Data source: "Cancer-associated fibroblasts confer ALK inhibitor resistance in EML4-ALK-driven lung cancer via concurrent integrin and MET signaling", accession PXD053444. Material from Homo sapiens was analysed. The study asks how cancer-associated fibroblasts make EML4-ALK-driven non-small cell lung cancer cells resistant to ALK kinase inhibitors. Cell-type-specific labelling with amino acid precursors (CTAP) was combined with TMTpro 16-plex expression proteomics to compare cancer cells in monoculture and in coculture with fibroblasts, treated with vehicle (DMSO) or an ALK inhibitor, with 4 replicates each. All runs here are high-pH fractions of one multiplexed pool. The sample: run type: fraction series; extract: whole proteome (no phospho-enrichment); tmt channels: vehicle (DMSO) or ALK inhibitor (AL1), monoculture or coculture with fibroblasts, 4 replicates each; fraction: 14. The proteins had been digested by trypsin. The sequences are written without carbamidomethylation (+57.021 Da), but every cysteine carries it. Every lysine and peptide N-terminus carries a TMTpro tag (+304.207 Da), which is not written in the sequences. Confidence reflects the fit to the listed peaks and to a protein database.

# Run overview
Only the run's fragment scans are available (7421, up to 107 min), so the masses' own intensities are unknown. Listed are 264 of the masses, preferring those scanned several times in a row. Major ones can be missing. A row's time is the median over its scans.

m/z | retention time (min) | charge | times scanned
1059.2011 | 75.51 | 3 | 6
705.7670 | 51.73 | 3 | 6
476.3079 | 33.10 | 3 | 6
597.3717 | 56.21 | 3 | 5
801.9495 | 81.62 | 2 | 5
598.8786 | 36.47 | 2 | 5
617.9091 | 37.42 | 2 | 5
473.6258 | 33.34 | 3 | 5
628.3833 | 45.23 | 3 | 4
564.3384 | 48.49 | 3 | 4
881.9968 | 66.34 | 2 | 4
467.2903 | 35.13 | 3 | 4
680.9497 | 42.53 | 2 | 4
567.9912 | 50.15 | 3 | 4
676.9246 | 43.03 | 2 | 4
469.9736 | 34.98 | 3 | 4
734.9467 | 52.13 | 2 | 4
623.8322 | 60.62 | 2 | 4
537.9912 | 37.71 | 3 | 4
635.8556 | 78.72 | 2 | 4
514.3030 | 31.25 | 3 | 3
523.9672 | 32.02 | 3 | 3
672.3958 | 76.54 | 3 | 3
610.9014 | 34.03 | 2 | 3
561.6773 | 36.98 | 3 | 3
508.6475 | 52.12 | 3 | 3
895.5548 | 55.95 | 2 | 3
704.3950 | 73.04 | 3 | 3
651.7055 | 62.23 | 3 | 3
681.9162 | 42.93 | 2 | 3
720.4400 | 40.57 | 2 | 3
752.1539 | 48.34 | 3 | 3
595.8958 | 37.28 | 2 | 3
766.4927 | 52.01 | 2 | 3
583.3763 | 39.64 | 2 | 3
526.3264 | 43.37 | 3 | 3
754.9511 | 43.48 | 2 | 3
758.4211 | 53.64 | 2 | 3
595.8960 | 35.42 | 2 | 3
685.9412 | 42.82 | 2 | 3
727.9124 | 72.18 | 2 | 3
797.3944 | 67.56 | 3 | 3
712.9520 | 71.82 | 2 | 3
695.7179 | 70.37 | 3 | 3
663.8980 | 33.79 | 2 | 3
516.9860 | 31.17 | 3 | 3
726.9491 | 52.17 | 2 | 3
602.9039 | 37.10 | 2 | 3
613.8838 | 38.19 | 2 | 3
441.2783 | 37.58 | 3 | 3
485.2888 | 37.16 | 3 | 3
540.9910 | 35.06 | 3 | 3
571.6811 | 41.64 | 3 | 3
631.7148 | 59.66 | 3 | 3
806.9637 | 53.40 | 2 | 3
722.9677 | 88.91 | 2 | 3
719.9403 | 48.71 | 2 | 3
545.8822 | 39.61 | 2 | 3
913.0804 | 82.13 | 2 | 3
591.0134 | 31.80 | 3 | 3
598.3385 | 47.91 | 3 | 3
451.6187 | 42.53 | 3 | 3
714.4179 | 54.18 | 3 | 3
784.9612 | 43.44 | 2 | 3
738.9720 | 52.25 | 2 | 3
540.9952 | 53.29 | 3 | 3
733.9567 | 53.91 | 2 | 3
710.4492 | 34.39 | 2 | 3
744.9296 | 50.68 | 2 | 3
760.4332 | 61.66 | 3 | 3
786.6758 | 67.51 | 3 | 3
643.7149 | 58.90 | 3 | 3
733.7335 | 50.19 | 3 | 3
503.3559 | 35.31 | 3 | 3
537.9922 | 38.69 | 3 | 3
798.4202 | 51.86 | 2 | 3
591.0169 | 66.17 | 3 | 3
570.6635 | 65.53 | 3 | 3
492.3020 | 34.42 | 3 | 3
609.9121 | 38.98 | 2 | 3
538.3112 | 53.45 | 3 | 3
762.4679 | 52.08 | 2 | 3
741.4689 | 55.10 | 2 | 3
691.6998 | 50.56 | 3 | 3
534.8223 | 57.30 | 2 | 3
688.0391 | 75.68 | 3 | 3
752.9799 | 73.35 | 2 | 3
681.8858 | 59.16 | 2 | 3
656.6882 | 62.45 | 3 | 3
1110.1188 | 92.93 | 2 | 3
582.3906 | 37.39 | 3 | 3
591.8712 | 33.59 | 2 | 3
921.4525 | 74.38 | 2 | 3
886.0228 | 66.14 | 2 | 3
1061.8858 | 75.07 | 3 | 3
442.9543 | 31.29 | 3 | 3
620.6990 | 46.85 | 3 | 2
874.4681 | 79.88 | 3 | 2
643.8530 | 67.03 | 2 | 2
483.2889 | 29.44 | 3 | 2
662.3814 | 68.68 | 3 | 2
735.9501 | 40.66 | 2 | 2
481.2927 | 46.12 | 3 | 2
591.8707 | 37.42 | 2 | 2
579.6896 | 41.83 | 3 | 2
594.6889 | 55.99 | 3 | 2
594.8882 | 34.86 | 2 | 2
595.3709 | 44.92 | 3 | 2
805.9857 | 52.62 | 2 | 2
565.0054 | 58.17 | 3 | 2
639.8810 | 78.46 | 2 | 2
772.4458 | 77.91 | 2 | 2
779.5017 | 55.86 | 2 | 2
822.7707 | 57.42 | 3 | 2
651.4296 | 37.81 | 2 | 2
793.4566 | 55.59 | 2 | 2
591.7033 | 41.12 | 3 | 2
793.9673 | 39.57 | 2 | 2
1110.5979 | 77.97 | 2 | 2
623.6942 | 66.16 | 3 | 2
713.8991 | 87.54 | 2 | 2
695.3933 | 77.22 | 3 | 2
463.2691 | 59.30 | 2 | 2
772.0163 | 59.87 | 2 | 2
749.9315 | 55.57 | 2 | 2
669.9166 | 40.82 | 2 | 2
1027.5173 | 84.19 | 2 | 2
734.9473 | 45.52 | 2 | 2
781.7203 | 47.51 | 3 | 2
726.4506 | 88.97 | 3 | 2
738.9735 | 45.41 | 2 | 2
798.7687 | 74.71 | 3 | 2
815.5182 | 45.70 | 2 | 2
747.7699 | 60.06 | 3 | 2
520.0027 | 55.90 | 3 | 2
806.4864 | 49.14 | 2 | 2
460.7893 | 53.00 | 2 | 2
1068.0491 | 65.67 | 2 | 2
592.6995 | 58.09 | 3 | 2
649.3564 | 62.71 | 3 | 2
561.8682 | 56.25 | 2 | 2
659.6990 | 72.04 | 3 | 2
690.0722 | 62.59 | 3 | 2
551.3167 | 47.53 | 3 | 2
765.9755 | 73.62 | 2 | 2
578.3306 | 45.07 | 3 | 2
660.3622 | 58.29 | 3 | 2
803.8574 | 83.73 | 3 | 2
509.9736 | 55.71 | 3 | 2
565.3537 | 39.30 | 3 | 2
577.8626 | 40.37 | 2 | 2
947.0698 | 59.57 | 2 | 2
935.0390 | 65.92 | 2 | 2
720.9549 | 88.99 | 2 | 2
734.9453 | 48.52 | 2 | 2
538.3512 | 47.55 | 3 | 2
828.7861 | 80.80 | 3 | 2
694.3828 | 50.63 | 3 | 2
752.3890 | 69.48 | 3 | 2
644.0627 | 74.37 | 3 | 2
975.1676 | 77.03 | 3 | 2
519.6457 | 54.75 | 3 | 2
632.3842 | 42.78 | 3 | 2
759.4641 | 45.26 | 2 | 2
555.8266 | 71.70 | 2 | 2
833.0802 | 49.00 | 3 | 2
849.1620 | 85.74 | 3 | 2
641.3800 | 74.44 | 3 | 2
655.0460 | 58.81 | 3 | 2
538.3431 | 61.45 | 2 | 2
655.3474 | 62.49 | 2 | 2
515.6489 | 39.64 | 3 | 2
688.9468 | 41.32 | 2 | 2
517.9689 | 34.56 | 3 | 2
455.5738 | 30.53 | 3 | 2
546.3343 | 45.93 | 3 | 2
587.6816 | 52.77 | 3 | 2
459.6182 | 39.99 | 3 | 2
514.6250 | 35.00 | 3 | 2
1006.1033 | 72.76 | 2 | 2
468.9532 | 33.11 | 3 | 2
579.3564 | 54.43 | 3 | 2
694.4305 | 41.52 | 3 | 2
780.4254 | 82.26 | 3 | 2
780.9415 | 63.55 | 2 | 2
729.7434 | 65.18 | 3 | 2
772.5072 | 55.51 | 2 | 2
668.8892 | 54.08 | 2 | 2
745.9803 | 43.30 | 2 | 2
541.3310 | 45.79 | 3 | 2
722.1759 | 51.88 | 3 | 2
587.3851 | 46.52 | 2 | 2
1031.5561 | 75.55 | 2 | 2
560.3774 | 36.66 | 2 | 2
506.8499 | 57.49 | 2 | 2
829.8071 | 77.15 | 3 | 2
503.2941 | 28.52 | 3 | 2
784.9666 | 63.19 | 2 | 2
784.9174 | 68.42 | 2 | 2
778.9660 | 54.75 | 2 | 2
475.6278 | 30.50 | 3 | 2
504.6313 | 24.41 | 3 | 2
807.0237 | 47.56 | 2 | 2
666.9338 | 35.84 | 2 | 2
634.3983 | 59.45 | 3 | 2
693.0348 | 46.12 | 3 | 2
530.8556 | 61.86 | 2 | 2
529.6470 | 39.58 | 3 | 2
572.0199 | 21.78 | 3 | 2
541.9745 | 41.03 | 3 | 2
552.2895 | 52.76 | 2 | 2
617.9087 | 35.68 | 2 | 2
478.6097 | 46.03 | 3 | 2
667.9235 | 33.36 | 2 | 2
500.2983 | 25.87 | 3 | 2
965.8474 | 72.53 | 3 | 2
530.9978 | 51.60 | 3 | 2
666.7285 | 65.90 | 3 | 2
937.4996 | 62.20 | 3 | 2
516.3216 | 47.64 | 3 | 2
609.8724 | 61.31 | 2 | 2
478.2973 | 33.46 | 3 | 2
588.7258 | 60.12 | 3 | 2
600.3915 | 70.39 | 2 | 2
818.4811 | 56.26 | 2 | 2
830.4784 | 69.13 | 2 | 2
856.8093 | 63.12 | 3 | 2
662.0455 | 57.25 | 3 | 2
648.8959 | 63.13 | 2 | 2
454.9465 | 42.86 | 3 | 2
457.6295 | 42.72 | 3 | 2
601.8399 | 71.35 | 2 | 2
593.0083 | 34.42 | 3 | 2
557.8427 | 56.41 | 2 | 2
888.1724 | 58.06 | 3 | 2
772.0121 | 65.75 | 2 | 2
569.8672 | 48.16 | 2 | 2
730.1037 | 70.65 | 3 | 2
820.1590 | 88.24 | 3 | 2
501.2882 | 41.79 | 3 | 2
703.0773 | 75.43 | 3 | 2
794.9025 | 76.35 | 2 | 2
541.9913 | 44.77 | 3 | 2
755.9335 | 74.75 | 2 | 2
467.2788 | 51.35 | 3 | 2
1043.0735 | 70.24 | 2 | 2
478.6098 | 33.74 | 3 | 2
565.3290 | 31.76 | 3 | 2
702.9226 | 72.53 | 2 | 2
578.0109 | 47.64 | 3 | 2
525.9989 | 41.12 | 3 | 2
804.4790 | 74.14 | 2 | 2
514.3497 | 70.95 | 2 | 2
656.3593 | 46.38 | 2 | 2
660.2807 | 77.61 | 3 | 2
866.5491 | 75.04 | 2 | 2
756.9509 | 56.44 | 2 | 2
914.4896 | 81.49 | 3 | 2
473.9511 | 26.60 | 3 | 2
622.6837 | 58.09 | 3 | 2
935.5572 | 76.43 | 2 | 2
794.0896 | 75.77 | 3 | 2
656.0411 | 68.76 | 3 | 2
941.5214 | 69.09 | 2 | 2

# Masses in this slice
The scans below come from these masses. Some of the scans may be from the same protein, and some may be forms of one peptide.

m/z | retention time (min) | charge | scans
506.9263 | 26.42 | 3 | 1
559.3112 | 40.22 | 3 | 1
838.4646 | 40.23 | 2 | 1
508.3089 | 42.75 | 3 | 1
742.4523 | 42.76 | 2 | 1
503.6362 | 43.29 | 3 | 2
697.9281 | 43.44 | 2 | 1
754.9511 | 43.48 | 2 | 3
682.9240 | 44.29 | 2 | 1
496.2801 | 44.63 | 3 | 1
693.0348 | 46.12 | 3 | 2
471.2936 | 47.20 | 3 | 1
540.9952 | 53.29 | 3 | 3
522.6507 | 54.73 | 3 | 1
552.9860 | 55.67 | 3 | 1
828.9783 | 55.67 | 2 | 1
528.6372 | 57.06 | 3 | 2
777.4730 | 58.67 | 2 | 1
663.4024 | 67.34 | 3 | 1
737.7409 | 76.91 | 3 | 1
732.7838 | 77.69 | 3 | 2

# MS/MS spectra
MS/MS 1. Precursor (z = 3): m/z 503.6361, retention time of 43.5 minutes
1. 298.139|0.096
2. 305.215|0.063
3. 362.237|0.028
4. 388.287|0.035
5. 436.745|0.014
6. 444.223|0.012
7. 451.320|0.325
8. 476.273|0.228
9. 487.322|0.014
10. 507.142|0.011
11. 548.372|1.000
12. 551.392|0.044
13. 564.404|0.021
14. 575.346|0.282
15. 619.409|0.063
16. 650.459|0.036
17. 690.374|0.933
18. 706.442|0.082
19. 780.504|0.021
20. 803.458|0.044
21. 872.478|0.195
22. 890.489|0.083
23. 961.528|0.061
Peaks accounted for: 305.215: cleaved tag; 362.237: b1; 451.320: y1; 548.372: y2; 575.346: b3; 619.409: y3; 690.374: b4; 706.442: y4; 803.458: b5; 872.478: b6-H2O; 890.489: b6; 961.528: b7
Proposed peptide: GNVDISAPK, probability 99%

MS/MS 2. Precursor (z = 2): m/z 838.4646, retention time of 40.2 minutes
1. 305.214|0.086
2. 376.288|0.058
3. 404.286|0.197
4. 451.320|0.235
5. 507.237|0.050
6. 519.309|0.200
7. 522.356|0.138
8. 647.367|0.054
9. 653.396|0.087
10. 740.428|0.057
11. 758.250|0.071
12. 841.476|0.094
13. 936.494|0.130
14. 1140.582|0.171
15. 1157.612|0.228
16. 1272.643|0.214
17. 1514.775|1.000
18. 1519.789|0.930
Peaks accounted for: 305.214: cleaved tag; 376.288: a1; 404.286: b1; 451.320: y1; 519.309: b2; 522.356: y2; 647.367: b3; 653.396: y3; 740.428: y4; 841.476: y5; 936.494: b6; 1140.582: y8-NH3; 1157.612: y8; 1272.643: y9
Proposed peptide: VDQSTTSMAK, probability 99%

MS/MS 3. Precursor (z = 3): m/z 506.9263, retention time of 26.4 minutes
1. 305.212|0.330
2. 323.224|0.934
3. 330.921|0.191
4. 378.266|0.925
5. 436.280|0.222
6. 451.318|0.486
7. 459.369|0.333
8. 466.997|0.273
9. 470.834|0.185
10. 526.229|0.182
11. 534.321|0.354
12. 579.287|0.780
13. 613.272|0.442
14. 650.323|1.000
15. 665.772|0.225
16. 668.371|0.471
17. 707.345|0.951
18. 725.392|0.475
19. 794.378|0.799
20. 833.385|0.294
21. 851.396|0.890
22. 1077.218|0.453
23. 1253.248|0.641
Peaks accounted for: 305.212: cleaved tag; 451.318: y1; 579.287: b3; 650.323: b4; 668.371: y3; 707.345: b5; 725.392: y4; 794.378: b6; 833.385: b7-H2O; 851.396: b7
Proposed peptide: GGCAGSGCGK, probability 99%

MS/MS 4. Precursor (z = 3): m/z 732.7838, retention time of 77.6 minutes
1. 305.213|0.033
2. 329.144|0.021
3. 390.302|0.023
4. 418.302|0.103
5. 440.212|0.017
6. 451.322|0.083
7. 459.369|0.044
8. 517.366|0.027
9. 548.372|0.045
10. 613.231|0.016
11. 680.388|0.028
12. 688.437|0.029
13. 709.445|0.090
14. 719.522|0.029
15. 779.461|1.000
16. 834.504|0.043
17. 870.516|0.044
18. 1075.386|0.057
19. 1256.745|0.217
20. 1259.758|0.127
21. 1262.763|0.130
Peaks accounted for: 305.213: cleaved tag; 390.302: a1; 418.302: b1; 451.322: y1; 517.366: b2; 548.372: y2; 709.445: y9(2+); 779.461: b4
Proposed peptide: IVFDPRYLLLNPK, probability 90%

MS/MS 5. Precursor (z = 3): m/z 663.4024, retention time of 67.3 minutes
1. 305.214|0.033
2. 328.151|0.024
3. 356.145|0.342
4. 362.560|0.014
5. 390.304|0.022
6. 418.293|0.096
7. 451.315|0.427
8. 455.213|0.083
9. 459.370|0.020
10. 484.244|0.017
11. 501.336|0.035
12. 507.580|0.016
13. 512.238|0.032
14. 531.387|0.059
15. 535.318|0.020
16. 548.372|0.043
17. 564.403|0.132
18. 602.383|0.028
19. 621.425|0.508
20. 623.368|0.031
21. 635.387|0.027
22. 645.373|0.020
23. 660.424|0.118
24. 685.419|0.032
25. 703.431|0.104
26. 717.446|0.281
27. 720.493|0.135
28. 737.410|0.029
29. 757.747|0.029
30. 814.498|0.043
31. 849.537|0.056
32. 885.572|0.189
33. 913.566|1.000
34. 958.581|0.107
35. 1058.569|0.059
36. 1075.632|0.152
Peaks accounted for: 305.214: cleaved tag; 356.145: internal PEE; 390.304: a1; 418.293: b1; 451.315: y1; 455.213: internal VPEE; 512.238: internal PEEVG; 531.387: b2; 564.403: y2; 621.425: y3; 660.424: b3; 717.446: b4; 720.493: y4; 814.498: b5; 849.537: y5; 885.572: a6; 913.566: b6; 1075.632: y7
Proposed peptide: LLEGPVPEEVGLK, probability 99%

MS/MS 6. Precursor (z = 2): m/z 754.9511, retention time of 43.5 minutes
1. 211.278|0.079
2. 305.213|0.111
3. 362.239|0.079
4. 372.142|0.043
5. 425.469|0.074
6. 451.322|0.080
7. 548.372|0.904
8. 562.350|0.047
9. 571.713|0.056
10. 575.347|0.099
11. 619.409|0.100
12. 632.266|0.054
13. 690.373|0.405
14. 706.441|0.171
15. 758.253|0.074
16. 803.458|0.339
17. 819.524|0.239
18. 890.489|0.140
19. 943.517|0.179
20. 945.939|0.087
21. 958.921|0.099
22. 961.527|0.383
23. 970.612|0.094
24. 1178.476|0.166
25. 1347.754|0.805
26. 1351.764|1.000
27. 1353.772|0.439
Same neutral mass as scan 1, at another charge and at about the same time. The peaks in common include that scan's b4, b5, b6, b7, y1, y2, y3 and y4.
Peaks accounted for: 305.213: cleaved tag; 362.239: b1; 451.322: y1; 548.372: y2; 575.347: b3; 619.409: y3; 690.373: b4; 706.441: y4; 803.458: b5; 819.524: y5; 890.489: b6; 943.517: b7-H2O; 961.527: b7
Proposed peptide: GNVDISAPK, probability 99%

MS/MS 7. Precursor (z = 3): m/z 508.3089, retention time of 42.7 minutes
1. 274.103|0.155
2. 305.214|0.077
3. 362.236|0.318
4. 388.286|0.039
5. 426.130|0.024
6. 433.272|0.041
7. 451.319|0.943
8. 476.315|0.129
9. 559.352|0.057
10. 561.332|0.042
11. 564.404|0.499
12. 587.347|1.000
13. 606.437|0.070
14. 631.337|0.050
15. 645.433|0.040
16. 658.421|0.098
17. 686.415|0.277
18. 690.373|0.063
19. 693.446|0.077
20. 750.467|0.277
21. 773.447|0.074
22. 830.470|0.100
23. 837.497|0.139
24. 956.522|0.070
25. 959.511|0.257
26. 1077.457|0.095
Peaks accounted for: 274.103: internal SGE; 305.214: cleaved tag; 362.236: b1; 451.319: y1; 559.352: a3; 564.404: y2; 587.347: b3; 658.421: a4; 686.415: b4; 693.446: y3; 750.467: y4; 773.447: b5; 830.470: b6; 837.497: y5; 959.511: b7
Proposed peptide: GPQVSGELK, probability 99%

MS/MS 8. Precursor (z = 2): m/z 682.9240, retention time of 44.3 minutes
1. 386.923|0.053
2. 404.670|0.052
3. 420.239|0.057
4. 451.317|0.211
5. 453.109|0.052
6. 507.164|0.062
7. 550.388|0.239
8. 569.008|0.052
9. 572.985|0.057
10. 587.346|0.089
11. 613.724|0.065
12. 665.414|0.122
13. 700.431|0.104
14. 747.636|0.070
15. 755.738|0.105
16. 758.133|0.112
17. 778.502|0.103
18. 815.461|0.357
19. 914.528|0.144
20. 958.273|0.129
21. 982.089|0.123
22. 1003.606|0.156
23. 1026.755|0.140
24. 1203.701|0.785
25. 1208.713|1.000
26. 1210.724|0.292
Peaks accounted for: 451.317: y1; 550.388: y2; 587.346: b3; 665.414: y3; 700.431: b4; 778.502: y4; 815.461: b5; 914.528: b6; 1003.606: y6
Proposed peptide: GPQIDVK, probability 50% or GPQLDVK, probability 50%

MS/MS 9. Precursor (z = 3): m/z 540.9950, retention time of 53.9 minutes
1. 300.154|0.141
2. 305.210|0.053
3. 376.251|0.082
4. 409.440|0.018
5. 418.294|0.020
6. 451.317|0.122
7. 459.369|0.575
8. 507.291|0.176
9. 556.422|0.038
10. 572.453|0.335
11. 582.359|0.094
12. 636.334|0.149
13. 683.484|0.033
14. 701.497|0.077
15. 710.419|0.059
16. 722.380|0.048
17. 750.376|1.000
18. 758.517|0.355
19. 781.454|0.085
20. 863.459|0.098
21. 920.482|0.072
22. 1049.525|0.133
Peaks accounted for: no assignments
Proposed peptide: unknown

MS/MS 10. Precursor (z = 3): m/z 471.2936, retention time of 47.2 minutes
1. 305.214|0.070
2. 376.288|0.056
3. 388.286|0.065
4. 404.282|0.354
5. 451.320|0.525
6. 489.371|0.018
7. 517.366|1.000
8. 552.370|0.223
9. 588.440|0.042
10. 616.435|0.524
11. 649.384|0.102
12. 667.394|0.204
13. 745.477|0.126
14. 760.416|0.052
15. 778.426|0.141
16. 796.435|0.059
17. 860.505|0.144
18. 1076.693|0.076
Peaks accounted for: 305.214: cleaved tag; 376.288: a1; 404.282: b1; 451.320: y1; 489.371: a2; 517.366: b2; 552.370: y2; 588.440: a3; 616.435: b3; 649.384: y3-H2O; 667.394: y3; 745.477: b4; 778.426: y4-H2O; 796.435: y4; 860.505: b5
Proposed peptide: VLVEDTK, probability 99%

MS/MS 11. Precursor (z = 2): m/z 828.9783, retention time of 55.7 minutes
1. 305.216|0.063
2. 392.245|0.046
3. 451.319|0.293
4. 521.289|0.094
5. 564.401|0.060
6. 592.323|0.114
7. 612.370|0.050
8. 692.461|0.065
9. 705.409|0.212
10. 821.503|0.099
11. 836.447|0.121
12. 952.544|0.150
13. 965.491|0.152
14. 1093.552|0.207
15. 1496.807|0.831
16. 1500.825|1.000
Peaks accounted for: 305.216: cleaved tag; 392.245: b1; 451.319: y1; 521.289: b2; 564.401: y2; 592.323: b3; 692.461: y3; 705.409: b4; 821.503: y4; 836.447: b5; 952.544: y5; 965.491: b6; 1093.552: b7
Proposed peptide: SEAIMEQLK, probability 99%

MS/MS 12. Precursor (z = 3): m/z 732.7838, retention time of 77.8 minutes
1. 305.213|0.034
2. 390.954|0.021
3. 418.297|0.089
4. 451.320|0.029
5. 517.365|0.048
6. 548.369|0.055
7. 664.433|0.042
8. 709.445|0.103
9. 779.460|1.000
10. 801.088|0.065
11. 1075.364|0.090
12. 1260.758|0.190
The same precursor as scan 4 and at about the same time. Shared peaks include scan 4's b1, b2, b4, y1, y2 and y9(2+).
Peaks accounted for: 305.213: cleaved tag; 418.297: b1; 451.320: y1; 517.365: b2; 548.369: y2; 664.433: b3; 709.445: y9(2+); 779.460: b4
Proposed peptide: IVFDPRYLLLNPK, probability 99%

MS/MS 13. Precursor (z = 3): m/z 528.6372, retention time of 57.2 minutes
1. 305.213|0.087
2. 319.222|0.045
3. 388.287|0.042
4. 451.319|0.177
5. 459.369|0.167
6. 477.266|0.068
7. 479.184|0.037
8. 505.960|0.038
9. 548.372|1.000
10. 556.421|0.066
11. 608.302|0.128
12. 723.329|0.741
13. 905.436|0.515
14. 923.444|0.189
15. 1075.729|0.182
Peaks accounted for: 305.213: cleaved tag; 451.319: y1; 477.266: b2; 548.372: y2; 608.302: b3; 723.329: b4; 905.436: b6-H2O; 923.444: b6
Proposed peptide: GDMDISLPK, probability 99%

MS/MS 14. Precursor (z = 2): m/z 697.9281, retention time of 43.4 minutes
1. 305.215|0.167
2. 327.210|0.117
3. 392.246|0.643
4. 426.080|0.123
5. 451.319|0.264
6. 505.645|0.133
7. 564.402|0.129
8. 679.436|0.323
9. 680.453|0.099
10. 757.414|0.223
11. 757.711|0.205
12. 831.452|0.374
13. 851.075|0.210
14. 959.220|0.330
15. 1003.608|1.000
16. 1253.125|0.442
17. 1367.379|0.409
Peaks accounted for: 305.215: cleaved tag; 392.246: b1; 451.319: y1; 564.402: y2; 679.436: y3; 831.452: b5; 1003.608: y6
Proposed peptide: SPQVDIK, probability 95%

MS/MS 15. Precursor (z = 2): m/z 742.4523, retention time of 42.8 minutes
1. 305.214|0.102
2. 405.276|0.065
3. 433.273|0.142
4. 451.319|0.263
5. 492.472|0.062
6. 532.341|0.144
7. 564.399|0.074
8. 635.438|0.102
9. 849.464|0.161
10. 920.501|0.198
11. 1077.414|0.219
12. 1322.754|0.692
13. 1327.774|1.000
Peaks accounted for: 305.214: cleaved tag; 405.276: a2; 433.273: b2; 451.319: y1; 532.341: b3; 564.399: y2; 635.438: y3; 849.464: b6; 920.501: b7
Proposed peptide: GAVTSEALK, probability 95%

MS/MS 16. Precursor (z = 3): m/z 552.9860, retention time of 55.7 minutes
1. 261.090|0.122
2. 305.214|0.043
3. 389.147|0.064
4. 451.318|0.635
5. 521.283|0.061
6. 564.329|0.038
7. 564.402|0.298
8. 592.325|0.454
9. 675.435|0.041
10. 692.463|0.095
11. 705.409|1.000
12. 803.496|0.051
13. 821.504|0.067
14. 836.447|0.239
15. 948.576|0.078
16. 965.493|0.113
Same neutral mass as scan 11, at another charge and at about the same time. Shared peaks include that scan's b3, b4, b5, b6, y1, y2, y3 and y4.
Peaks accounted for: 261.090: internal ME; 305.214: cleaved tag; 389.147: internal MEQ; 451.318: y1; 521.283: b2; 564.329: a3; 564.402: y2; 592.325: b3; 675.435: y3-NH3; 692.463: y3; 705.409: b4; 803.496: y4-H2O; 821.504: y4; 836.447: b5; 965.493: b6
Proposed peptide: SEAIMEQLK, probability 99%

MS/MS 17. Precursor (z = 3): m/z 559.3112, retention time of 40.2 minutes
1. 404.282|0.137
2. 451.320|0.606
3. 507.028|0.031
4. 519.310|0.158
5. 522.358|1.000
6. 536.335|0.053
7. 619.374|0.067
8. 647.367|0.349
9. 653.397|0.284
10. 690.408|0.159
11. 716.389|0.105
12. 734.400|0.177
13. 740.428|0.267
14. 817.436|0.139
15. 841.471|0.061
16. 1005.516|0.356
Same neutral mass as scan 2, in a different charge state and at about the same time. Shared peaks include scan 2's b1, b2, b3, y1, y2, y3, y4 and y5.
Peaks accounted for: 404.282: b1; 451.320: y1; 519.310: b2; 522.358: y2; 619.374: a3; 647.367: b3; 653.397: y3; 716.389: b4-H2O; 734.400: b4; 740.428: y4; 817.436: b5-H2O; 841.471: y5; 1005.516: b7-H2O
Proposed peptide: VDQSTTSMAK, probability 99%

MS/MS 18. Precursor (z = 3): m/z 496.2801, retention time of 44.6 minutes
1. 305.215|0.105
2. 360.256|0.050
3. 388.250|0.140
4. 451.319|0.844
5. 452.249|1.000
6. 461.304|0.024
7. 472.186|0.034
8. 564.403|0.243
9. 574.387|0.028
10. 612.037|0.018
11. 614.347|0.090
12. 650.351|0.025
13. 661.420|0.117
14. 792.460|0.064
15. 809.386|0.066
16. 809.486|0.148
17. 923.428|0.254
Peaks accounted for: 305.215: cleaved tag; 451.319: y1; 452.249: b1; 472.186: internal PEMN; 564.403: y2; 614.347: b3-CH4SO; 650.351: a3; 661.420: y3-NH3; 792.460: y4-NH3; 809.386: b4; 809.486: y4; 923.428: b5
Proposed peptide: M(ox)PEMNIK, probability 99%

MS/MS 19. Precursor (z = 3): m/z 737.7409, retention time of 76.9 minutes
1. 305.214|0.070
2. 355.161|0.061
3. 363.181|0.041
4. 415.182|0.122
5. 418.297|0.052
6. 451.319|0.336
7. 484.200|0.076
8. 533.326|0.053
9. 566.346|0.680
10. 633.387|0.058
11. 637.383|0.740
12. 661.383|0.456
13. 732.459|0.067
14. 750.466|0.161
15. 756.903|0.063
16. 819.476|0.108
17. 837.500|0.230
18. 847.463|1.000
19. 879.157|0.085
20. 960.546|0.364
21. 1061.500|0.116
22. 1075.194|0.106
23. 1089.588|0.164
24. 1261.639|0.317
Peaks accounted for: 305.214: cleaved tag; 415.182: internal LEGD; 418.297: b1; 451.319: y1; 533.326: b2; 566.346: y2; 633.387: a4; 637.383: y3; 661.383: b4; 732.459: y4-H2O; 750.466: y4; 837.500: y5; 847.463: b5; 960.546: b6; 1089.588: b7; 1261.639: b9
Proposed peptide: LDGAWLEGDLSLADK, probability 99%

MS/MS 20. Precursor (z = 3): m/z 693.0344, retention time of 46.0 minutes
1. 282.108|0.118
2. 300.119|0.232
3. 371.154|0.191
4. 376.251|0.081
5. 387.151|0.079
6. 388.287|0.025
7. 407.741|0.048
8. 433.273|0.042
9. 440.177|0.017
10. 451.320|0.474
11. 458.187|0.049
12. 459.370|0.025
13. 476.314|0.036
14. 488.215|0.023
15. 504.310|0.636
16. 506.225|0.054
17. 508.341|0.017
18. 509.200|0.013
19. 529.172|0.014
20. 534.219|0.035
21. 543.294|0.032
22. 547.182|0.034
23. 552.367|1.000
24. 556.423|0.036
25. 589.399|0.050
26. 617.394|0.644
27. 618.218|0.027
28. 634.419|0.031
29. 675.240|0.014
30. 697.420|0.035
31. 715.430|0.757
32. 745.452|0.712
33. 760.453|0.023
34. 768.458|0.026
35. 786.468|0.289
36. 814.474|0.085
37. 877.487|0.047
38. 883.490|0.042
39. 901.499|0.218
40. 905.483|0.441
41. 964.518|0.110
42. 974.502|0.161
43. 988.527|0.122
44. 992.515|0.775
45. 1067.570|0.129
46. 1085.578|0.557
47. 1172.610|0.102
Peaks accounted for: 282.108: internal PSD-H2O; 300.119: internal PSD; 371.154: internal PSDA; 376.251: b1; 387.151: internal SPSD; 433.273: b2; 451.320: y1; 476.314: a3; 504.310: b3; 534.219: internal PSDAY; 543.294: y7(2+); 552.367: y2; 589.399: a4; 617.394: b4; 697.420: y3-H2O; 715.430: y3; 745.452: b5; 768.458: y4-H2O; 786.468: y4; 877.487: a6; 883.490: y5-H2O; 901.499: y5; 905.483: b6; 964.518: a7; 974.502: b7-H2O; 988.527: y6; 992.515: b7; 1067.570: y7-H2O; 1085.578: y7; 1172.610: y8
Proposed peptide: AGALQCSPSDAYTK, probability 99%

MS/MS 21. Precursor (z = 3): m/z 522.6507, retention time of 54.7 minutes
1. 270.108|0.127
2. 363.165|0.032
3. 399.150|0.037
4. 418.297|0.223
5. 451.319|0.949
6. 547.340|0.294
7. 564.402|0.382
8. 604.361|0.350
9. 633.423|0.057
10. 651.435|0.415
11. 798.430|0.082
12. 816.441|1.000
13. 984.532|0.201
Peaks accounted for: 270.108: internal GPD; 399.150: internal EGPD; 418.297: b1; 451.319: y1; 547.340: b2; 564.402: y2; 604.361: b3; 633.423: y3-H2O; 651.435: y3; 798.430: b5-H2O; 816.441: b5; 984.532: b7-H2O
Proposed peptide: LEGPDVSLK, probability 99%

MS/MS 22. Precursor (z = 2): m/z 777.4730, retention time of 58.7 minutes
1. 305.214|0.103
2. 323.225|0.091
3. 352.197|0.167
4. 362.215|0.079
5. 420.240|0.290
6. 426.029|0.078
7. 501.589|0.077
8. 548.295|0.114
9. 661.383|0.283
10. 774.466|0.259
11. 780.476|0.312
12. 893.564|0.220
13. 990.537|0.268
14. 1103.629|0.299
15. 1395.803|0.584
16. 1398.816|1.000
Peaks accounted for: 305.214: cleaved tag; 420.240: b1; 548.295: b2; 661.383: b3; 774.466: b4; 780.476: y4; 893.564: y5; 990.537: b6; 1103.629: b7
Proposed peptide: DQLISELK, probability 99%

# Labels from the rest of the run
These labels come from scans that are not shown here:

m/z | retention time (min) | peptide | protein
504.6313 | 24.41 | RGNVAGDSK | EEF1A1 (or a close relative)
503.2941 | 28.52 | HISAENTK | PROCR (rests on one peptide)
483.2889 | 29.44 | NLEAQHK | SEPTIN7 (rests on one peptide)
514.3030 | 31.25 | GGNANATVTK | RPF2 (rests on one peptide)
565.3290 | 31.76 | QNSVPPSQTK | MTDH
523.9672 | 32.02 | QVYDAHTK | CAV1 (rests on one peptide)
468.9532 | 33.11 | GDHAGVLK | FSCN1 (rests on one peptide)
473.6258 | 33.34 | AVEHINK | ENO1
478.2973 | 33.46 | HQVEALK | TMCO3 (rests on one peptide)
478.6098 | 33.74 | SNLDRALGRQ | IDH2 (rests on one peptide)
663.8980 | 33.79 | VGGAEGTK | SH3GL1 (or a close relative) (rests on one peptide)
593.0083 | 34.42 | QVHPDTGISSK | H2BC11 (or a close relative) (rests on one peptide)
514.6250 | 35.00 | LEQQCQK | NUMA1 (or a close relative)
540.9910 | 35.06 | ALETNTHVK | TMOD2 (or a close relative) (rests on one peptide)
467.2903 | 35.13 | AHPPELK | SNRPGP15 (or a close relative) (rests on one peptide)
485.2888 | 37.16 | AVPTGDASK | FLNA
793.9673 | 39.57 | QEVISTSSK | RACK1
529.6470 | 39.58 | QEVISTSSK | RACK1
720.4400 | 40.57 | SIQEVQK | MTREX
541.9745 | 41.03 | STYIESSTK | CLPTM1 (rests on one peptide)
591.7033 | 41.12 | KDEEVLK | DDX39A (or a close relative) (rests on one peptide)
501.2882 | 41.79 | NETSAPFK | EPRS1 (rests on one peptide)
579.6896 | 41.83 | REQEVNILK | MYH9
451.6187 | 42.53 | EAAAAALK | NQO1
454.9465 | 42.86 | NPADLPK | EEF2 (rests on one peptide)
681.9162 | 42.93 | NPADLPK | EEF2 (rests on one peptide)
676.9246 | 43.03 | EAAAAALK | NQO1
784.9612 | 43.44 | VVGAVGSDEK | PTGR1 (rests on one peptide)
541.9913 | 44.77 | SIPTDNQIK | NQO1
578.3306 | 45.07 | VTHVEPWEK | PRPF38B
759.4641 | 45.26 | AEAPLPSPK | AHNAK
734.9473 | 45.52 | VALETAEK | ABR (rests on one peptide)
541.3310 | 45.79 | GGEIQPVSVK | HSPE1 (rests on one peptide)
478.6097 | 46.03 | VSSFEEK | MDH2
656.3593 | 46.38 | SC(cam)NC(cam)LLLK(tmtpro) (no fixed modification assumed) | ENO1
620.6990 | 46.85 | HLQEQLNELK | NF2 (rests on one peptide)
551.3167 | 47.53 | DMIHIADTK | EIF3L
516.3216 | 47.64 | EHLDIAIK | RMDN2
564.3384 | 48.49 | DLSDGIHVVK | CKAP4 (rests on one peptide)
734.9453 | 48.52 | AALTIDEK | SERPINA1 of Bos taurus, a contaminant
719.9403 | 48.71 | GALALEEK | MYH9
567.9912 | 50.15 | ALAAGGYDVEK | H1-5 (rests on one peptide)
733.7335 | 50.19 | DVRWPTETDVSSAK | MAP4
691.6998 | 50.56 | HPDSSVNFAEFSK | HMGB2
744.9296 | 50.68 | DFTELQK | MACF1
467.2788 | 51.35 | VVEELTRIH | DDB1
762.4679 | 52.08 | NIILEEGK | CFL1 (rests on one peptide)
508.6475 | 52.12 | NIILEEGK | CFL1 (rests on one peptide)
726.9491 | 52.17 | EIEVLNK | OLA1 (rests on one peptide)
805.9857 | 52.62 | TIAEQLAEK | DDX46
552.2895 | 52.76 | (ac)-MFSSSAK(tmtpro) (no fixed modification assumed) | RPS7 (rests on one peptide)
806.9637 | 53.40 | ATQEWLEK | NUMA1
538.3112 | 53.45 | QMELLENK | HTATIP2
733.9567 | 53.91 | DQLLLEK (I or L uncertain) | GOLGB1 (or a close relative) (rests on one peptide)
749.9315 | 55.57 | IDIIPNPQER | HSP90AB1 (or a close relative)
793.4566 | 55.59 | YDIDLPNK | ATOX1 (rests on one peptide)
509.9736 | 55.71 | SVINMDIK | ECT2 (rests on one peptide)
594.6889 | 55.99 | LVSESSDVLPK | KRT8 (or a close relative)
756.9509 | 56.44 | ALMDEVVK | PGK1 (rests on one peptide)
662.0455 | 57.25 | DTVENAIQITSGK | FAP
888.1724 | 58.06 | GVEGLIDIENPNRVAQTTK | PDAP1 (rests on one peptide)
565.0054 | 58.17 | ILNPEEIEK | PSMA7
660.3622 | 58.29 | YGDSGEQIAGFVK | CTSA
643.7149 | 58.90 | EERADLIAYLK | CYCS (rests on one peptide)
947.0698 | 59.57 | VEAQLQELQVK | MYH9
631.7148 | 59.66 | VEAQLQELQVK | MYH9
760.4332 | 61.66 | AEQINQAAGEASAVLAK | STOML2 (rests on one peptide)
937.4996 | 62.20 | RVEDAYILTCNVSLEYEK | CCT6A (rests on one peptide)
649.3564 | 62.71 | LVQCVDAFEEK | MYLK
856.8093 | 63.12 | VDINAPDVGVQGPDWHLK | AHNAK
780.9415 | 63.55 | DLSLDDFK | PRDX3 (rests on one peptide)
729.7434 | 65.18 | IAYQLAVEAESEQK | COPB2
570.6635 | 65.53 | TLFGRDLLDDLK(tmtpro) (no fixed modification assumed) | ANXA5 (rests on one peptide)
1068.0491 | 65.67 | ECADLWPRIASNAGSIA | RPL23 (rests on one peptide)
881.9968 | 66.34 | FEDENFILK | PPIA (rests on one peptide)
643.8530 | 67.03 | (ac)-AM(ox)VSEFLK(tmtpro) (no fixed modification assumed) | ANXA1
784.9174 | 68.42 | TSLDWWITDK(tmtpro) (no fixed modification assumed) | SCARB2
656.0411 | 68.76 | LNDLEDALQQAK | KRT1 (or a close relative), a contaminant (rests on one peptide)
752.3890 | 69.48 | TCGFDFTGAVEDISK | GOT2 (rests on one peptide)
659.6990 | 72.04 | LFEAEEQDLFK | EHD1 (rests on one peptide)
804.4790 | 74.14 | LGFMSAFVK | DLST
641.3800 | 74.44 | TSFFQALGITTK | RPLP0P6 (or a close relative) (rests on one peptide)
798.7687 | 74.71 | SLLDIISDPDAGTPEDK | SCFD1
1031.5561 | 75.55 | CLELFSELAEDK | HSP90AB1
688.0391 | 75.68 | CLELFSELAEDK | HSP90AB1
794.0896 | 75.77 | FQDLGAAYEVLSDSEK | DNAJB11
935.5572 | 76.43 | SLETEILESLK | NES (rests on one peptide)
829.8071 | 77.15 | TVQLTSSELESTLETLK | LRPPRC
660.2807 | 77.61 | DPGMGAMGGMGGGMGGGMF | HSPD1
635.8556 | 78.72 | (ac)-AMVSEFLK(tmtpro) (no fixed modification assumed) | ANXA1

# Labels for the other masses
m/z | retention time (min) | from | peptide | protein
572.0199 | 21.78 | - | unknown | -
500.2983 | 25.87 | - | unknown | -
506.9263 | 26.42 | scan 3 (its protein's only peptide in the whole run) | GGCAGSGCGK | COL4A1 (rests on one peptide)
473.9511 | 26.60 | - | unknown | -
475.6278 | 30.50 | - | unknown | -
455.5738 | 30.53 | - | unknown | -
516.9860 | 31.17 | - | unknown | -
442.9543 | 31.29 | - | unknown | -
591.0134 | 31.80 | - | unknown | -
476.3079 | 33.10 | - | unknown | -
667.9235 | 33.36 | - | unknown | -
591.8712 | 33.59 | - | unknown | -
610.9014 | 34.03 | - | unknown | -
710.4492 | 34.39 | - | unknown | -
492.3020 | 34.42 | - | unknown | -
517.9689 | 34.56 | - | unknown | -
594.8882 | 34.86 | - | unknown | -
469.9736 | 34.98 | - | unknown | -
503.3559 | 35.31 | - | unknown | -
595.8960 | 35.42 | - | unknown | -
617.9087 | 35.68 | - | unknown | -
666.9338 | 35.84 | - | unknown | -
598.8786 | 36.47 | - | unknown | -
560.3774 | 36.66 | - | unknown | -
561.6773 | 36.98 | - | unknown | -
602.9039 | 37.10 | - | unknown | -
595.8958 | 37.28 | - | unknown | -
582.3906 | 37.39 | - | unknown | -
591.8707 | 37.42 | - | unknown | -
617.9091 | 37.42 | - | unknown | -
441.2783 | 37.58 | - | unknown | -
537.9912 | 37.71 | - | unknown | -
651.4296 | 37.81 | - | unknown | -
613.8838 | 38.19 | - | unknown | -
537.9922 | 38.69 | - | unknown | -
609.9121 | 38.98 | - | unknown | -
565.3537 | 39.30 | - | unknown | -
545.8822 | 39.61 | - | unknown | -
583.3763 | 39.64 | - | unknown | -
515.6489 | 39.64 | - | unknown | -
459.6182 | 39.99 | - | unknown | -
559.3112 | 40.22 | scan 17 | VDQSTTSMAK | IKBIP
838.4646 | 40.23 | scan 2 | VDQSTTSMAK | IKBIP
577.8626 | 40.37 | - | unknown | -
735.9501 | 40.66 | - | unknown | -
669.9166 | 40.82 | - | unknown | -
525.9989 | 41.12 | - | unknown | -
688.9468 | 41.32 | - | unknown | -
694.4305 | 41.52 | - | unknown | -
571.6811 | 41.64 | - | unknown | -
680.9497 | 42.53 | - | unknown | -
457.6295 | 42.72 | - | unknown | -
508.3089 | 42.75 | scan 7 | GPQVSGELK | AHNAK
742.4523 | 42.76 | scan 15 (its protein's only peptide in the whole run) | GAVTSEALK | MRPL54 (rests on one peptide)
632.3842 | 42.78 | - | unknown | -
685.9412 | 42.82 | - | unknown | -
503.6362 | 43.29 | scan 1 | GNVDISAPK | AHNAK
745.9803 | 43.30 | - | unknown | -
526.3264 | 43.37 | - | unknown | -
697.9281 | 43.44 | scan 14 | SPQVDIK | AHNAK2
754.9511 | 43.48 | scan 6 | GNVDISAPK | AHNAK
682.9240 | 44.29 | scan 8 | GPQIDVK (I or L uncertain) | AHNAK2
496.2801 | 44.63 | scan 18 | M(ox)PEMNIK | AHNAK
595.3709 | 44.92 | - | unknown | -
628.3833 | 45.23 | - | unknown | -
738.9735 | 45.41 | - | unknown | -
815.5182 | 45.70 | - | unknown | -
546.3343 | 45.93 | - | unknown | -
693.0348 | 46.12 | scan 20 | AGALQCSPSDAYTK | TLN1
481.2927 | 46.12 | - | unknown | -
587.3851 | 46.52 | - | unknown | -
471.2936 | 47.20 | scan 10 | VLVEDTK | TLN1
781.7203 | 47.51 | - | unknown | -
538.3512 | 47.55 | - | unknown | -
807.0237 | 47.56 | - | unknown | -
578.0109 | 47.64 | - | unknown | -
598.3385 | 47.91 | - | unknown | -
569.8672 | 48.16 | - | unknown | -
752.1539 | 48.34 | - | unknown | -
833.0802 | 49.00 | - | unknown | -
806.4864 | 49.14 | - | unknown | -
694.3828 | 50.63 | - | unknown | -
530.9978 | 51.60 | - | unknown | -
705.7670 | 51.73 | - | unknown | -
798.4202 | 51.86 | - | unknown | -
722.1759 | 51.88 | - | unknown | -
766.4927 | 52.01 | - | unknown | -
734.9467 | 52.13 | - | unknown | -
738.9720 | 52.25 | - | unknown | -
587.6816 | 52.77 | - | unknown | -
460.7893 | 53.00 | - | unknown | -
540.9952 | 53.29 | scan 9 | unknown | -
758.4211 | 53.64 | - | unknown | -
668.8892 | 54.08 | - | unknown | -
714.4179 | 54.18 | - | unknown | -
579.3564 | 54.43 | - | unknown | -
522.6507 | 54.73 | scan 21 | LEGPDVSLK | AHNAK
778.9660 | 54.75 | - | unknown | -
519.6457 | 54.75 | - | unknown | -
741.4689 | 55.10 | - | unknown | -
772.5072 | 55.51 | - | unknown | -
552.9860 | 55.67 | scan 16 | SEAIMEQLK | IKBIP
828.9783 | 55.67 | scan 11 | SEAIMEQLK | IKBIP
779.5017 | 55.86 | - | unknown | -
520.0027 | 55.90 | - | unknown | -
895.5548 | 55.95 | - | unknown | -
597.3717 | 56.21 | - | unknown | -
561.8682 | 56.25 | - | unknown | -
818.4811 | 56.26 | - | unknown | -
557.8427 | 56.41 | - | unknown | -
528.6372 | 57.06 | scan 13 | GDMDISLPK | AHNAK
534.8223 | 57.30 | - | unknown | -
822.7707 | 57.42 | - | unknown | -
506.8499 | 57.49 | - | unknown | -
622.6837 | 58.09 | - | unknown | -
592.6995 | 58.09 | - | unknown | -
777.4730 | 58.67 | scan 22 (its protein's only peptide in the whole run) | DQLISELK | GOLGA3 (rests on one peptide)
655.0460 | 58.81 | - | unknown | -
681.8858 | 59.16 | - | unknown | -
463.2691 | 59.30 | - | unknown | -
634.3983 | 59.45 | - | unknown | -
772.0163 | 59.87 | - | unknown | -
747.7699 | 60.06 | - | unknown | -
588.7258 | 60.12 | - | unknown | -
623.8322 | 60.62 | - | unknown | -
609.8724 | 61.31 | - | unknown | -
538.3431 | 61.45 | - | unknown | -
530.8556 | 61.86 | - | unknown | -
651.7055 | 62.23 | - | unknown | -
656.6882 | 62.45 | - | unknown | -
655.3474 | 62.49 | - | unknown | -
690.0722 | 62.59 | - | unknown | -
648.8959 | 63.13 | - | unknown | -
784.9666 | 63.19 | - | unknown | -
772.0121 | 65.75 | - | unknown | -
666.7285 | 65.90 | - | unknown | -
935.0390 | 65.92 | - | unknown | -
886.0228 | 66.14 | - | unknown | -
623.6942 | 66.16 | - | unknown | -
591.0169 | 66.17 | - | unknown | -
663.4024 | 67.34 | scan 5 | LLEGPVPEEVGLK | AHNAK2
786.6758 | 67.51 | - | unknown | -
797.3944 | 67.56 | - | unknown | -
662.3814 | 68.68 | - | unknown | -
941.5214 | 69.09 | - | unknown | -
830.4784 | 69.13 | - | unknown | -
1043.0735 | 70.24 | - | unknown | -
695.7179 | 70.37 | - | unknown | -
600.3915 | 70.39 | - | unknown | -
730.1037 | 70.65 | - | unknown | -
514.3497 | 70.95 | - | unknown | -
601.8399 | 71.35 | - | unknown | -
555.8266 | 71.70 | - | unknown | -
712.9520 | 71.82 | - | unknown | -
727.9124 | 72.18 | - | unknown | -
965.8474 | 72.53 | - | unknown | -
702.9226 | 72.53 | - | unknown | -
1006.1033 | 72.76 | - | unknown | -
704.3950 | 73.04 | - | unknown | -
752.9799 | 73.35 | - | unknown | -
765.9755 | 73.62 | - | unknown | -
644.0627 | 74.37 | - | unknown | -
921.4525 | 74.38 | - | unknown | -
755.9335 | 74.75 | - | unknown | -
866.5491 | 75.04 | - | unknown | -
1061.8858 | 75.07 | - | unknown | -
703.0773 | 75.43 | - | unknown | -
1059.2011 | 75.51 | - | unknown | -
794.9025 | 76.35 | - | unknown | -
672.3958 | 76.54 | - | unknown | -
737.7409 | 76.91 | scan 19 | LDGAWLEGDLSLADK | AHNAK2
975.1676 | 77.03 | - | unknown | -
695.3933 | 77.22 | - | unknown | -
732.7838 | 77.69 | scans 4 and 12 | IVFDPRYLLLNPK | TCERG1
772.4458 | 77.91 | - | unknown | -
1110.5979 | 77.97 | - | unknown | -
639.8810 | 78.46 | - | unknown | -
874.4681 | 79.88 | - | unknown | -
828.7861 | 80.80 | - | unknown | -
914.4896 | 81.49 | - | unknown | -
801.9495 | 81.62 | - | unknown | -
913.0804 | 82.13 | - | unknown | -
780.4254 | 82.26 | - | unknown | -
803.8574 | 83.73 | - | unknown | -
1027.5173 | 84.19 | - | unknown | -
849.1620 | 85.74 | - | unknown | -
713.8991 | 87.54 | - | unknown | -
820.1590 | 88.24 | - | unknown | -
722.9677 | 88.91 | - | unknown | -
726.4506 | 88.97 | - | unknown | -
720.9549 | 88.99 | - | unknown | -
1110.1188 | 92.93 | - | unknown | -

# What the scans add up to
- Scans 1, 6, 7, 13, 18 and 21: 5 peptides of Neuroblast differentiation-associated protein AHNAK (AHNAK, Q09666). These scans cover residues 808-814, 1083-1091, 4609-4617, 5273-5281 and 5426-5434 of its 5890 residues.
- Scans 2, 11, 16 and 17: 2 peptides of Inhibitor of nuclear factor kappa-B kinase-interacting protein (IKBIP, Q70UQ0). These scans cover residues 103-111 and 157-166 of its 350 residues.
- Scans 5, 8, 14 and 19: 4 peptides of Protein AHNAK2 (AHNAK2, Q8IVF2). These scans cover residues 933-939, 975-989, 2221-2233 and 3408-3414 of its 5795 residues.
- Scans 10 and 20: 2 peptides of Talin-1 (TLN1, Q9Y490). These scans cover residues 1934-1947 and 2025-2031 of its 2541 residues.